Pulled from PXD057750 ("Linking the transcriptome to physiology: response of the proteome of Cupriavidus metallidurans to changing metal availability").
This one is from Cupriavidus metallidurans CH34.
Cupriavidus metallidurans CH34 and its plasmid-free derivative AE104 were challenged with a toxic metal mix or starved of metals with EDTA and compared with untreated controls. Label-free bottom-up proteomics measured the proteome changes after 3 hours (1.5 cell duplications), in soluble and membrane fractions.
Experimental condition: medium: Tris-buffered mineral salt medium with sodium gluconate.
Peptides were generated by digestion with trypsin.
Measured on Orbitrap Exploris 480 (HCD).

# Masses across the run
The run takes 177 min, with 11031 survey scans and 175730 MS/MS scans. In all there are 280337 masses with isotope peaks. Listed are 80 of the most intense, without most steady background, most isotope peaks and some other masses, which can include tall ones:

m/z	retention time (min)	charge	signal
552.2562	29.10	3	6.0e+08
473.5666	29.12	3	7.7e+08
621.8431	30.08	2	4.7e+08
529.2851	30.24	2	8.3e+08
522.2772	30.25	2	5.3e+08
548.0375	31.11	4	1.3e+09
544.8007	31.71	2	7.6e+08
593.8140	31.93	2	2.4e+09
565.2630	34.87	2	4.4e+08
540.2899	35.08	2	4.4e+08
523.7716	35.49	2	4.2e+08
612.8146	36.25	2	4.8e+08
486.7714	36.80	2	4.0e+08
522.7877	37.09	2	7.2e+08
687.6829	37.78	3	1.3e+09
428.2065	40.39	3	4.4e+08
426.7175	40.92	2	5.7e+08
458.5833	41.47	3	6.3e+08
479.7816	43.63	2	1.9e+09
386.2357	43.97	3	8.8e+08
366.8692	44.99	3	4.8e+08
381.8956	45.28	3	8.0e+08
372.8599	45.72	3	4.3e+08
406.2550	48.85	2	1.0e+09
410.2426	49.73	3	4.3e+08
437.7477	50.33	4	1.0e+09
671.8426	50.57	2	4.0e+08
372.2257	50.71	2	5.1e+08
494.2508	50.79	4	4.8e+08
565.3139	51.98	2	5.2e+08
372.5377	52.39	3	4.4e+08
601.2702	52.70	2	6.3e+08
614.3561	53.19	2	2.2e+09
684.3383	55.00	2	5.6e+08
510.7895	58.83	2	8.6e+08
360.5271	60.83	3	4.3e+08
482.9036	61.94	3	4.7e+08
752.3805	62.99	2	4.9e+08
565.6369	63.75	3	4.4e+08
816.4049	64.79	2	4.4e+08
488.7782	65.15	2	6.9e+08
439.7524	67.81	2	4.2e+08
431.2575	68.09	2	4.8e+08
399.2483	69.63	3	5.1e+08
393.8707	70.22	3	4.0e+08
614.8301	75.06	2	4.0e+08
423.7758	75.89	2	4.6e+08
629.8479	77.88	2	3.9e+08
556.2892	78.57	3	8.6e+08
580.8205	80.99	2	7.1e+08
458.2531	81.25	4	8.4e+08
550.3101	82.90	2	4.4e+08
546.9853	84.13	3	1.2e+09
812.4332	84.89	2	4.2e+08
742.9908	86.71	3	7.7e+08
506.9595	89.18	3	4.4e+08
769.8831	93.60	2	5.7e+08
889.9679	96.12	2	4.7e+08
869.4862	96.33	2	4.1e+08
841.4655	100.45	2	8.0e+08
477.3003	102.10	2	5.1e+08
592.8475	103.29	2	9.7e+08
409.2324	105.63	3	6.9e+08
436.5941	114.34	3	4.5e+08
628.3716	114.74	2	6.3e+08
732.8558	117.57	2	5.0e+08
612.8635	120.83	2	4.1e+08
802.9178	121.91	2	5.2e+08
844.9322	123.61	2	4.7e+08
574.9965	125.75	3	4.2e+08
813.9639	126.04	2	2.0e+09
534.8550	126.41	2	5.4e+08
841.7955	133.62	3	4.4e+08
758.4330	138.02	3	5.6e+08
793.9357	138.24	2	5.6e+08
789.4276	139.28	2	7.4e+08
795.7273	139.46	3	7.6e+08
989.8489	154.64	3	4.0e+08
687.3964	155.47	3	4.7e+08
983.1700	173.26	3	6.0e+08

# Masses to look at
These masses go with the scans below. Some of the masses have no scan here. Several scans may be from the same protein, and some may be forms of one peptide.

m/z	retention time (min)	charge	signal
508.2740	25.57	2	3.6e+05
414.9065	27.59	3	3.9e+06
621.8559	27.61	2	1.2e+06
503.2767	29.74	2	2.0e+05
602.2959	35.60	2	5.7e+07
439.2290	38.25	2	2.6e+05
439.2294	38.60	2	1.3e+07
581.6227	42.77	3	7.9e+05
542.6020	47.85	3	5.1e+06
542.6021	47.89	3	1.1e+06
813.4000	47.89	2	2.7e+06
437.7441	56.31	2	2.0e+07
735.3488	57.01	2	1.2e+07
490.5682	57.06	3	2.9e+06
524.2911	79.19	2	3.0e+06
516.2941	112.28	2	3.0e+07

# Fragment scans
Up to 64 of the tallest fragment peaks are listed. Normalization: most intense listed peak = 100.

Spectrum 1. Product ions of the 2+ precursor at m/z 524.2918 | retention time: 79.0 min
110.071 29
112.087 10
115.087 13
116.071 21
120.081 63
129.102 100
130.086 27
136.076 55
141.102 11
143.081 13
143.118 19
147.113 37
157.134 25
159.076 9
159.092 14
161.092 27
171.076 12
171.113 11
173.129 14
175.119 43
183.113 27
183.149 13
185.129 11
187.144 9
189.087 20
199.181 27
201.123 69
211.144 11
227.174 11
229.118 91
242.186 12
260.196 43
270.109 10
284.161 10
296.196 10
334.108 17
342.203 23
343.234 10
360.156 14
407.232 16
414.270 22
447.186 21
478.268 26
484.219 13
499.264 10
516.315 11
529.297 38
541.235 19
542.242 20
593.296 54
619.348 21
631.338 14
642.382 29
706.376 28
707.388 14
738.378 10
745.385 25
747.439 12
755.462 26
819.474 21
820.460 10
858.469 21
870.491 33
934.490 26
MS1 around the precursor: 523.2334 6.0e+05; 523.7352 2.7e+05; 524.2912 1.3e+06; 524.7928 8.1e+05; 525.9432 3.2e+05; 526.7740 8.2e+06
Matches:
1. IDLIDAM(+15.99)IK - 99%
Source protein: Dihydroxy-acid dehydratase (ilvD, Q1LEH9)
Labelled peaks:
  129.10 y1-18
  130.09 y1-17
  147.11 y1
  201.12 a2
  229.12 b2
  242.19 y2-18
  260.20 y2
  334.11 int(DAM(+15.99))
  342.20 b3
  343.23 y3-64
  407.23 y3
  414.27 y4-64
  478.27 y4
  529.30 y5-64
  593.30 y5
  642.38 y6-64
  706.38 y6
  755.46 y7-64
  870.49 y8-64
  934.49 y8

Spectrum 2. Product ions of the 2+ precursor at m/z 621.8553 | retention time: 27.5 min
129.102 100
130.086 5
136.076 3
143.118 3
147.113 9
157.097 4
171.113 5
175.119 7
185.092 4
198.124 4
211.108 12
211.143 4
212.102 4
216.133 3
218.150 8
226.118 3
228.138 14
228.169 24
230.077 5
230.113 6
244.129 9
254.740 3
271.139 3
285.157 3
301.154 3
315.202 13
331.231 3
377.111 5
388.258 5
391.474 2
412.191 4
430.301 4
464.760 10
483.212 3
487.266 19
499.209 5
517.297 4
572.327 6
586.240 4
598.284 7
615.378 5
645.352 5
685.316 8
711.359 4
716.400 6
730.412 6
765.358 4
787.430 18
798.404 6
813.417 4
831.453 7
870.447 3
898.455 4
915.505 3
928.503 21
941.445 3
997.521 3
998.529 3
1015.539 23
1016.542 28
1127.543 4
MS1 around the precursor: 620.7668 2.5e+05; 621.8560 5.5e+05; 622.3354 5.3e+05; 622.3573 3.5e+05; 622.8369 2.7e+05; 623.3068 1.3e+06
Matches:
1. VKSPTDGQVIAK - 99%
Source protein: Dihydroxy-acid dehydratase (ilvD, Q1LEH9)
Labelled peaks:
  129.10 y1-18
  130.09 y1-17
  147.11 y1
  211.14 b2-17
  218.15 y2
  228.17 b2
  285.16 int(GQV)
  315.20 b3
  331.23 y3
  430.30 y4
  464.76 y9^2
  499.21 int(PTDGQ)
  572.33 y11^2
  598.28 int(PTDGQV)
  615.38 y6
  730.41 y7
  813.42 b8
  831.45 y8
  928.50 y9
  997.52 y10-18
  998.53 y10-17
  1015.54 y10
  1016.54 y10 13C

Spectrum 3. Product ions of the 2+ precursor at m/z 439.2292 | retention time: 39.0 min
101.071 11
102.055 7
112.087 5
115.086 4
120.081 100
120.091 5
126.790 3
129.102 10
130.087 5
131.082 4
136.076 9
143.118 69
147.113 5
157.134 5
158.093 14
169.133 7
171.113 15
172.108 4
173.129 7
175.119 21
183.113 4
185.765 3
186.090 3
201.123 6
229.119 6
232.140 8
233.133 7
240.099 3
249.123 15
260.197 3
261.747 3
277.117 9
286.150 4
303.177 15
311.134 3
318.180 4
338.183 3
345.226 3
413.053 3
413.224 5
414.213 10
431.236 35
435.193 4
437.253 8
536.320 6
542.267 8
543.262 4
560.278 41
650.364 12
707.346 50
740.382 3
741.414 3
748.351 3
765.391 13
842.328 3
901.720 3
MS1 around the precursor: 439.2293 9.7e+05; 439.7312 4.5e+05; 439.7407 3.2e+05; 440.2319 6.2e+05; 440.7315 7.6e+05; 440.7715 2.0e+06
Matches:
1. GLFEQAGR - 99%
Source protein: Dihydroxy-acid dehydratase (ilvD, Q1LEH9)
Labelled peaks:
  101.07 immonium Q
  102.06 immonium E
  112.09 immonium R-17
  120.08 immonium F
  143.12 a2
  158.09 y1-17
  171.11 b2
  175.12 y1
  232.14 y2
  249.12 int(FE-28)
  277.12 int(FE)
  286.15 y3-17
  303.18 y3
  318.18 b3
  413.22 y4-18
  414.21 y4-17
  431.24 y4
  542.27 y5-18
  560.28 y5
  707.35 y6

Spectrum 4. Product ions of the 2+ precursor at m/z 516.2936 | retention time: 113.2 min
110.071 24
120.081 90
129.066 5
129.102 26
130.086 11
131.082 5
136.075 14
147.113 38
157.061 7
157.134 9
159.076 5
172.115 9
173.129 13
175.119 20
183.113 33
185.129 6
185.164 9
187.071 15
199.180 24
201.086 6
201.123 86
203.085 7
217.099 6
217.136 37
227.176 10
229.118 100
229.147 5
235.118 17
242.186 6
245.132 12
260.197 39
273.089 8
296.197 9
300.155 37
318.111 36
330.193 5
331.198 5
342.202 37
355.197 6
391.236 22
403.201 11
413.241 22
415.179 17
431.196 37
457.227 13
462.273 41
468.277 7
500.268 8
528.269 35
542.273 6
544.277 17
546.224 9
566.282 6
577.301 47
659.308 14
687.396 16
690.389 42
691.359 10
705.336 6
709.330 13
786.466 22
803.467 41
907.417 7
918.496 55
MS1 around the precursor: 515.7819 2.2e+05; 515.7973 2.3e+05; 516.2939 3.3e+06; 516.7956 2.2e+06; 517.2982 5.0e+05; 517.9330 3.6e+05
Compared with scan 1, the neutral mass is about 16.00 Da lighter. Recurring here: scan 1's b2, b3, y1 and y2. Shifted by that mass: scan 1's y3 to 391.24, y4 to 462.27, y5 to 577.30, y6 to 690.39, y8 to 918.50.
Matches:
1. IDLIDAMIK - 99%
Source protein: Dihydroxy-acid dehydratase (ilvD, Q1LEH9)
Labelled peaks:
  129.10 y1-18
  130.09 y1-17
  147.11 y1
  159.08 int(DA-28)
  187.07 int(DA)
  199.18 int(LI-28)
  201.12 a2
  203.09 int(AM)
  217.14 int(MI-28)
  227.18 int(LI)
  229.12 b2
  242.19 y2-18
  245.13 int(MI)
  260.20 y2
  300.16 int(IDA)
  318.11 int(DAM)
  342.20 b3
  391.24 y3
  413.24 int(LIDA)
  431.20 int(IDAM)
  457.23 int(DLID)
  462.27 y4
  577.30 y5
  690.39 y6
  803.47 y7
  918.50 y8

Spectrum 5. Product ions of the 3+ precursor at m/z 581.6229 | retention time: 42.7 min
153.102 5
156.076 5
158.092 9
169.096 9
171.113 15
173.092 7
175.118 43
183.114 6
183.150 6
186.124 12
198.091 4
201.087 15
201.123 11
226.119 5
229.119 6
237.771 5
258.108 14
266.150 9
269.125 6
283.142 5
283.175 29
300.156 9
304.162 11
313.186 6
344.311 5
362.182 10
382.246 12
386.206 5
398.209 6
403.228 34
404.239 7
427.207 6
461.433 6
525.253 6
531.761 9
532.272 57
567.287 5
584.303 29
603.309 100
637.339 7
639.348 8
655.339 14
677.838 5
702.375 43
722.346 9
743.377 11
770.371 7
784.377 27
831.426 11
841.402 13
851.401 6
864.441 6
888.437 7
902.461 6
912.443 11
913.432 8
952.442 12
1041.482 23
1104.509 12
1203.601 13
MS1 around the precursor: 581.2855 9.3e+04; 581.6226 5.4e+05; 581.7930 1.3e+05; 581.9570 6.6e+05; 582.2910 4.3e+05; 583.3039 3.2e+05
Matches:
1. AADPK(+57.02)VSDAEVAEVER - 70%
2. something else - 30%
Source protein: Dihydroxy-acid dehydratase (ilvD, Q1LEH9), if the peptide is right
Labelled peaks:
  158.09 y1-17
  171.11 int(VA)
  173.09 int(AE-28)
  175.12 y1
  201.09 int(AE)
  201.12 int(EV-28)
  229.12 int(EV)
  258.11 b3
  283.18 int(PK(+57.02))
  300.16 int(AEV)
  304.16 y2
  382.25 int(PK(+57.02)V)
  386.21 y3-17
  403.23 y3
  532.27 y4
  584.30 int(PK(+57.02)VSD)
  603.31 y5
  639.35 b6
  655.34 int(PK(+57.02)VSDA)
  702.38 y6
  743.38 y13^2
  831.43 y7
  841.40 b8
  902.46 y8
  912.44 b9
  1041.48 b10
  1104.51 y10
  1203.60 y11

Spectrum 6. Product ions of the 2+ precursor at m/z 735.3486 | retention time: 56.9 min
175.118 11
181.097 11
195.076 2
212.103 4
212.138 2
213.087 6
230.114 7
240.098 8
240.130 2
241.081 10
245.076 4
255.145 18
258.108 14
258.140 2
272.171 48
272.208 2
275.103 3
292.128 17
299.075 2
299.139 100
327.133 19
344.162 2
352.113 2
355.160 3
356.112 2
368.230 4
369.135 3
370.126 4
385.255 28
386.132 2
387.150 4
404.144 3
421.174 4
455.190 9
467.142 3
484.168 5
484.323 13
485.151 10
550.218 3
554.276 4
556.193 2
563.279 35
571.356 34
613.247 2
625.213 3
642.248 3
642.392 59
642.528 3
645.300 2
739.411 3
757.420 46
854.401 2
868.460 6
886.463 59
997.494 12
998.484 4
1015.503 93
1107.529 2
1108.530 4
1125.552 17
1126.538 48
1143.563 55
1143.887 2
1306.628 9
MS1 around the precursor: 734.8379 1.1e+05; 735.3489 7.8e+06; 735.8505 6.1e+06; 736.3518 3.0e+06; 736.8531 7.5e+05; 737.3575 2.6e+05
Matches:
1. YYQEEDASVLPR - 99%
Source protein: Dihydroxy-acid dehydratase (ilvD, Q1LEH9)
Labelled peaks:
  175.12 y1
  230.11 int(QE-28)
  240.10 int(QE-18)
  245.08 int(ED)
  255.15 y2-17
  258.11 int(QE)
  272.17 y2
  292.13 int(YQ)
  299.14 a2
  327.13 b2
  368.23 y3-17
  385.26 y3
  387.15 int(QEE)
  421.17 int(YQE)
  455.19 b3
  484.32 y4
  563.28 y10-18^2
  571.36 y5
  642.39 y6
  645.30 y11-17^2
  739.41 y7-18
  757.42 y7
  886.46 y8
  997.49 y9-18
  998.48 y9-17
  1015.50 y9
  1125.55 y10-18
  1126.54 y10-17
  1143.56 y10
  1306.63 y11

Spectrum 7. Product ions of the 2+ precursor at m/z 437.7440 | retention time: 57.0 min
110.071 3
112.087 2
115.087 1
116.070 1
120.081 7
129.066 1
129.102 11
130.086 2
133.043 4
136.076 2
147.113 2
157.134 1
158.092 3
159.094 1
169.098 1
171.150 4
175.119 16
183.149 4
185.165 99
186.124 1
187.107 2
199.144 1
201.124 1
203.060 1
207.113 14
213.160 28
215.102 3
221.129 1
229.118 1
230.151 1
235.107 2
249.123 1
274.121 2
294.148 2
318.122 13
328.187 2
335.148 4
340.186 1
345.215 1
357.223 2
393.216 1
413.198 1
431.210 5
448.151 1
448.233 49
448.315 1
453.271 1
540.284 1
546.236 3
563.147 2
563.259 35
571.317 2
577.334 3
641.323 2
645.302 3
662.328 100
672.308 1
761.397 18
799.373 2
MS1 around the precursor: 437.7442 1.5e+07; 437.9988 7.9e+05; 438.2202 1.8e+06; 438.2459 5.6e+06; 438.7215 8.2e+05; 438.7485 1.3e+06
Matches:
1. LVVDLC(+57.02)R - 99%
Source protein: Dihydroxy-acid dehydratase (ilvD, Q1LEH9)
Labelled peaks:
  112.09 immonium R-17
  133.04 immonium C(cam)
  158.09 y1-17
  171.15 int(VV-28)
  175.12 y1
  185.17 a2
  187.11 int(VD-28)
  199.14 int(VV)
  201.12 int(DL-28)
  213.16 b2
  215.10 int(VD)
  229.12 int(DL)
  274.12 int(LC(+57.02))
  318.12 y2-17
  328.19 int(VDL)
  335.15 y2
  431.21 y3-17
  448.23 y3
  546.24 y4-17
  563.26 y4
  645.30 y5-17
  662.33 y5
  761.40 y6

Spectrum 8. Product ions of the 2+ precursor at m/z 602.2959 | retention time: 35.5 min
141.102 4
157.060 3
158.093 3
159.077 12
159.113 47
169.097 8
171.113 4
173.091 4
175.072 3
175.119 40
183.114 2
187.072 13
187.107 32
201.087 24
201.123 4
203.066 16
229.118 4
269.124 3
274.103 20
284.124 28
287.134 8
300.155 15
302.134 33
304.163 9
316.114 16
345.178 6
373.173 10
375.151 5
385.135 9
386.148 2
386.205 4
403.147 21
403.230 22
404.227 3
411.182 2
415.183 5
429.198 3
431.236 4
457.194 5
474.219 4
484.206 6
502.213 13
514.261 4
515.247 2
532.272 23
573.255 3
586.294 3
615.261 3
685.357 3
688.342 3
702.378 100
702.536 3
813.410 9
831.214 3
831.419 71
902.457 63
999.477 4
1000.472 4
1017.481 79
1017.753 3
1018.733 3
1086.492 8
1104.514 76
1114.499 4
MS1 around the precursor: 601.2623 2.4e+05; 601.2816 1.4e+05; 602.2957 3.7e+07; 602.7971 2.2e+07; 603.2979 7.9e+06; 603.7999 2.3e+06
Matches:
1. VSDAEVAEVER - 99%
Source protein: Dihydroxy-acid dehydratase (ilvD, Q1LEH9)
Labelled peaks:
  158.09 y1-17
  159.08 int(DA-28)
  159.11 a2
  169.10 b2-18
  171.11 int(VA)
  173.09 int(AE-28)
  175.07 int(SD-28)
  175.12 y1
  187.07 int(DA)
  187.11 b2
  201.09 int(AE)
  201.12 int(EV-28)
  203.07 int(SD)
  229.12 int(EV)
  274.10 int(SDA)
  284.12 b3-18
  287.13 y2-17
  300.16 int(AEV)
  302.13 b3
  304.16 y2
  316.11 int(DAE)
  345.18 a4
  373.17 b4
  386.21 y3-17
  403.15 int(SDAE)
  403.23 y3
  415.18 int(DAEV)
  429.20 int(EVAE)
  474.22 a5
  484.21 b5-18
  502.21 b5
  514.26 y4-18
  515.25 y4-17
  532.27 y4
  685.36 y6-17
  702.38 y6
  813.41 y7-18
  831.42 y7
  902.46 y8
  999.48 y9-18
  1000.47 y9-18 13C
  1017.48 y9
  1104.51 y10

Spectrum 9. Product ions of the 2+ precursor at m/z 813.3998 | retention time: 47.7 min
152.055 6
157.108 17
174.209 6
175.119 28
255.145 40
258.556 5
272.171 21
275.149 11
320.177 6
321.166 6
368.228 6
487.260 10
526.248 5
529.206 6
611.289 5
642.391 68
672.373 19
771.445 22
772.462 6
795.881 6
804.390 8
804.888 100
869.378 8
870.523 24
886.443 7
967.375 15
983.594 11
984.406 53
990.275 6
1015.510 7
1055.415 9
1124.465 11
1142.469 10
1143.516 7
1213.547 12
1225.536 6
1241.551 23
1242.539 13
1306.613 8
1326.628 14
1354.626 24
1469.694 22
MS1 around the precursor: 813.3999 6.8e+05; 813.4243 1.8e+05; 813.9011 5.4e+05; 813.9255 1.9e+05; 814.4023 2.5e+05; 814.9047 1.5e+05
Relative to scan 6, this peptide measures about 156.10 Da heavier. Shared peaks include that scan's y1, y2, y6, y9 and y11. Moved by the same mass: that scan's b3 to 611.29 (b4 here).
Matches:
1. RYYQEEDASVLPR - 99%
Source protein: Dihydroxy-acid dehydratase (ilvD, Q1LEH9)
Labelled peaks:
  157.11 y1-18
  175.12 y1
  255.15 y2-17
  272.17 y2
  320.18 b2
  368.23 y3-17
  611.29 b4
  642.39 y6
  804.39 precursor-18^2
  804.89 precursor-17^2
  869.38 b6
  967.38 b7-17
  984.41 b7
  1015.51 y9
  1124.47 b9-18
  1142.47 b9
  1213.55 a10
  1241.55 b10
  1306.61 y11
  1326.63 a11
  1354.63 b11
  1469.69 y12

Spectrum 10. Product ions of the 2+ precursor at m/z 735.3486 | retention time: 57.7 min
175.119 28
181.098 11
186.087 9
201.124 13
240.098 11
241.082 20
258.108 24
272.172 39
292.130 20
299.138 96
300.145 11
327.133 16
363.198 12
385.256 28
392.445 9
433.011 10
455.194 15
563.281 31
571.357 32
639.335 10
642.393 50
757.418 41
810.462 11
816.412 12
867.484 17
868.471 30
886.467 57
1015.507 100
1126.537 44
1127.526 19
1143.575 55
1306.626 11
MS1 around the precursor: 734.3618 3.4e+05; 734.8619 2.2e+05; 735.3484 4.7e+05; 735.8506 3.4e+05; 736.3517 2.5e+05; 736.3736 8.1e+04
Same precursor as scan 6. The peaks in common include that scan's y3, y5, y6, y7, y8, y9, y10 and y11.
Matches:
1. YYQEEDASVLPR - 99%
Source protein: Dihydroxy-acid dehydratase (ilvD, Q1LEH9)
Labelled peaks:
  175.12 y1
  240.10 int(QE-18)
  258.11 int(QE)
  272.17 y2
  292.13 int(YQ)
  299.14 a2
  327.13 b2
  385.26 y3
  455.19 b3
  563.28 y10-18^2
  571.36 y5
  642.39 y6
  757.42 y7
  886.47 y8
  1015.51 y9
  1126.54 y10-17
  1143.58 y10
  1306.63 y11

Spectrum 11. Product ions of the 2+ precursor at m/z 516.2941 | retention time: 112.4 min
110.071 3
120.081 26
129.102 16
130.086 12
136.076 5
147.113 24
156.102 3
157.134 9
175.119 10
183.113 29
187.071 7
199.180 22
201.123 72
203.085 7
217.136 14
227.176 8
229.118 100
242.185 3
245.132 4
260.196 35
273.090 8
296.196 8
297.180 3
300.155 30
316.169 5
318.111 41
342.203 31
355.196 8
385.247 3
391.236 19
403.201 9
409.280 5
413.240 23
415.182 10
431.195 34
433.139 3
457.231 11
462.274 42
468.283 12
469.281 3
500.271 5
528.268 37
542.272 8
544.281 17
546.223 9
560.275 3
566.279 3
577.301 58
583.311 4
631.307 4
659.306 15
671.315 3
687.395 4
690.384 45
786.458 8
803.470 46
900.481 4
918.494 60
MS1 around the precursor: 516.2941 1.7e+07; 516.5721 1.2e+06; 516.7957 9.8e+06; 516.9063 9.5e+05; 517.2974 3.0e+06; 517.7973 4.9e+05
Same precursor as scan 4. Recurring here: that scan's y1, y2, y3, y4, y5, y6, y7 and y8.
Matches:
1. IDLIDAMIK - 99%
Source protein: Dihydroxy-acid dehydratase (ilvD, Q1LEH9)
Labelled peaks:
  129.10 y1-18
  130.09 y1-17
  147.11 y1
  187.07 int(DA)
  199.18 int(LI-28)
  201.12 a2
  203.09 int(AM)
  217.14 int(MI-28)
  227.18 int(LI)
  229.12 b2
  242.19 y2-18
  245.13 int(MI)
  260.20 y2
  300.16 int(IDA)
  316.17 int(AMI)
  318.11 int(DAM)
  342.20 b3
  391.24 y3
  413.24 int(LIDA)
  431.20 int(IDAM)
  457.23 int(DLID)
  462.27 y4
  560.28 y5-17
  577.30 y5
  690.38 y6
  803.47 y7
  900.48 y8-18
  918.49 y8

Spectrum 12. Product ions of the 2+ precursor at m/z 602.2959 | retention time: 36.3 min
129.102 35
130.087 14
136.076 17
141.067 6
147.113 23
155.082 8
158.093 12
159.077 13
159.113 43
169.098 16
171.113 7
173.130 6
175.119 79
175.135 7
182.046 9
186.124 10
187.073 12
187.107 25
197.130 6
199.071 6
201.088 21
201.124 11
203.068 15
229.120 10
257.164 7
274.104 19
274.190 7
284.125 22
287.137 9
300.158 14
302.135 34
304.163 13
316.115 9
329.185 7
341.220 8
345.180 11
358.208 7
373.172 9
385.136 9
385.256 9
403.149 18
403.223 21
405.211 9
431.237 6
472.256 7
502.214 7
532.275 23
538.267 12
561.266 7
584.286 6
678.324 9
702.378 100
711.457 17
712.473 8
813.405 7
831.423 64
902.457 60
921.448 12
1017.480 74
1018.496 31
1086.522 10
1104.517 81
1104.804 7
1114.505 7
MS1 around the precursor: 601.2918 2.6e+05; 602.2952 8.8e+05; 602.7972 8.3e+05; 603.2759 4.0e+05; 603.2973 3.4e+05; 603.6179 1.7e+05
Same precursor as scan 8. The peaks in common include scan 8's y1, y2, y4, y6, y7, y8, y9 and y10.
Matches:
1. VSDAEVAEVER - 99%
Source protein: Dihydroxy-acid dehydratase (ilvD, Q1LEH9)
Labelled peaks:
  158.09 y1-17
  159.08 int(DA-28)
  159.11 a2
  169.10 b2-18
  171.11 int(VA)
  175.12 y1
  187.07 int(DA)
  187.11 b2
  201.09 int(AE)
  201.12 int(EV-28)
  203.07 int(SD)
  229.12 int(EV)
  274.10 int(SDA)
  284.13 b3-18
  287.14 y2-17
  300.16 int(AEV)
  302.14 b3
  304.16 y2
  316.12 int(DAE)
  345.18 a4
  373.17 b4
  403.15 int(SDAE)
  502.21 b5
  532.28 y4
  702.38 y6
  813.41 y7-18
  831.42 y7
  902.46 y8
  1017.48 y9
  1104.52 y10

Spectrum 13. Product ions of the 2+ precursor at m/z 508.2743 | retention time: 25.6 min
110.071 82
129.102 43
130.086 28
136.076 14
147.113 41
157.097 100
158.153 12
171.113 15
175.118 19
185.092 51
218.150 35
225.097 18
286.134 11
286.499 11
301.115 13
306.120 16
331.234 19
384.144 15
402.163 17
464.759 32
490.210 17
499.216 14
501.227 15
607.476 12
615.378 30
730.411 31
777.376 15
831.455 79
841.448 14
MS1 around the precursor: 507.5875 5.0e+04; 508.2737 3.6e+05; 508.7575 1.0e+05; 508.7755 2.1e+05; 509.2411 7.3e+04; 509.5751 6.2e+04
Against scan 2, the neutral mass is about 227.16 Da lighter. The peaks in common include that scan's y1, y2, y3, y6, y7, y8 and y9^2.
Matches:
1. SPTDGQVIAK - 99%
Source protein: Dihydroxy-acid dehydratase (ilvD, Q1LEH9)
Labelled peaks:
  129.10 y1-18
  130.09 y1-17
  147.11 y1
  157.10 a2
  185.09 b2
  218.15 y2
  286.13 b3
  301.12 int(DGQ)
  331.23 y3
  402.16 int(TDGQ)
  464.76 y9^2
  499.22 int(PTDGQ)
  615.38 y6
  730.41 y7
  831.46 y8

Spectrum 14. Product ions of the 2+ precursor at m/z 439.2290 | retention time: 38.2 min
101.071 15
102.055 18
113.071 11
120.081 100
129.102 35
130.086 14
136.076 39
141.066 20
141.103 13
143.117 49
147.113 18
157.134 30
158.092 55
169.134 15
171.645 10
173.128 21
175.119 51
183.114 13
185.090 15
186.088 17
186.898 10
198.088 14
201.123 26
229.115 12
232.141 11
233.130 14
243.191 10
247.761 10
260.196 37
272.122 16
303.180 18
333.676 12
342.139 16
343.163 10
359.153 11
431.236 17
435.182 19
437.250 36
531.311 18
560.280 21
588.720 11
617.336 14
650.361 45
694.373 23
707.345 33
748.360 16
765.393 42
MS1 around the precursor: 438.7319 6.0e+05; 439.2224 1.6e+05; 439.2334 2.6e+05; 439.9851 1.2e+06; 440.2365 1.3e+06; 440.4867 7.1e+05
Same precursor as scan 3. The peaks in common include that scan's y1, y2, y3, y4, y5 and y6.
Matches:
1. GLFEQAGR - 99%
Source protein: Dihydroxy-acid dehydratase (ilvD, Q1LEH9)
Labelled peaks:
  101.07 immonium Q
  102.06 immonium E
  120.08 immonium F
  143.12 a2
  158.09 y1-17
  175.12 y1
  232.14 y2
  303.18 y3
  431.24 y4
  560.28 y5
  707.35 y6

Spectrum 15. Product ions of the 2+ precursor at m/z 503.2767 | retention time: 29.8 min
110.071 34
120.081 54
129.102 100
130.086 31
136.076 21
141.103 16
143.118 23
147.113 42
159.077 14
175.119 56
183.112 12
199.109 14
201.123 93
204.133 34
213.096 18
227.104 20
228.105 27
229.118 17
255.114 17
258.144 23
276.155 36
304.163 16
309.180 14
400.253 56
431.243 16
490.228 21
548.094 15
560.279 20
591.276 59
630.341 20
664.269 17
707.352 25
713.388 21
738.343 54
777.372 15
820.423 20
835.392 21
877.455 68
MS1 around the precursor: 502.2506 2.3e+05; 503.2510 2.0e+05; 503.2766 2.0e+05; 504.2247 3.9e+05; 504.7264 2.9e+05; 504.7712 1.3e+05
Against scan 3, the neutral mass is about 128.10 Da heavier. Shared peaks include scan 3's y1, y4, y5 and y6.
Matches:
1. KGLFEQAGR - 98%
Source protein: Dihydroxy-acid dehydratase (ilvD, Q1LEH9)
Labelled peaks:
  120.08 immonium F
  175.12 y1
  431.24 y4
  560.28 y5
  707.35 y6
  820.42 y7
  877.46 y8

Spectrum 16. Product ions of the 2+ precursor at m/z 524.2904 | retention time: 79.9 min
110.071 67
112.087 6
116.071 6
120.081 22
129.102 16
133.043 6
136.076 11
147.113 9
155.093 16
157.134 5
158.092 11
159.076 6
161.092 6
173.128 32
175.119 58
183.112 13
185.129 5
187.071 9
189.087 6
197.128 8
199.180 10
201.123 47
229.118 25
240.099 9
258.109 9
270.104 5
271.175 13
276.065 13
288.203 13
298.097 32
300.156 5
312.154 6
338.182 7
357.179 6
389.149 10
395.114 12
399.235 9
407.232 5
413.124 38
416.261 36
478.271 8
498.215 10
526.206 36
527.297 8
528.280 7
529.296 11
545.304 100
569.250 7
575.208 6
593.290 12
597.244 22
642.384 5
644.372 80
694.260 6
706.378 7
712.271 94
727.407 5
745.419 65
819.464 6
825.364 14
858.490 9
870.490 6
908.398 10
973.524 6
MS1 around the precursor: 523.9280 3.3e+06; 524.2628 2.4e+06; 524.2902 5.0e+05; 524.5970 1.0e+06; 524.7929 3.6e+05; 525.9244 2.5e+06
The same precursor as scan 1. Recurring here: that scan's b2, y1, y3, y4, y5 and y6.
Matches:
1. IDLIDAM(+15.99)IK - 90%
Source protein: Dihydroxy-acid dehydratase (ilvD, Q1LEH9)
Labelled peaks:
  129.10 y1-18
  147.11 y1
  201.12 a2
  229.12 b2
  407.23 y3
  478.27 y4
  529.30 y5-64
  593.29 y5
  642.38 y6-64
  706.38 y6
  819.46 y7
  870.49 y8-64

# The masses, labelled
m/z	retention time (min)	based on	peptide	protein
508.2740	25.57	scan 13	SPTDGQVIAK	ilvD
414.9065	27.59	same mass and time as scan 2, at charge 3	VKSPTDGQVIAK	ilvD
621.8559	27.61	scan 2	VKSPTDGQVIAK	ilvD
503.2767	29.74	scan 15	KGLFEQAGR	ilvD
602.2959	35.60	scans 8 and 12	VSDAEVAEVER	ilvD
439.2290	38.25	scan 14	GLFEQAGR	ilvD
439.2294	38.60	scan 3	GLFEQAGR	ilvD
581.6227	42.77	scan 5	AADPK(+57.02)VSDAEVAEVER (uncertain)	ilvD, if the peptide is right
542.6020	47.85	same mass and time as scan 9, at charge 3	RYYQEEDASVLPR	ilvD
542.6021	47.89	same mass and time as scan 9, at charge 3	RYYQEEDASVLPR	ilvD
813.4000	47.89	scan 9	RYYQEEDASVLPR	ilvD
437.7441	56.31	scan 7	LVVDLC(+57.02)R	ilvD
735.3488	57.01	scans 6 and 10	YYQEEDASVLPR	ilvD
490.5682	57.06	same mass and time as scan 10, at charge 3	YYQEEDASVLPR	ilvD
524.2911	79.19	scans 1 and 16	IDLIDAM(+15.99)IK	ilvD
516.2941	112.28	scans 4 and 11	IDLIDAMIK	ilvD

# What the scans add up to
- Scans 1, 2, 3, 4, 6, 7, 8, 9, 10, 11, 12, 13, 14, 15 and 16: 9 peptides of Dihydroxy-acid dehydratase (ilvD, Q1LEH9). These scans cover residues 153-173, 179-189 and 232-260 of its 620 residues. Scan 5 may belong here too.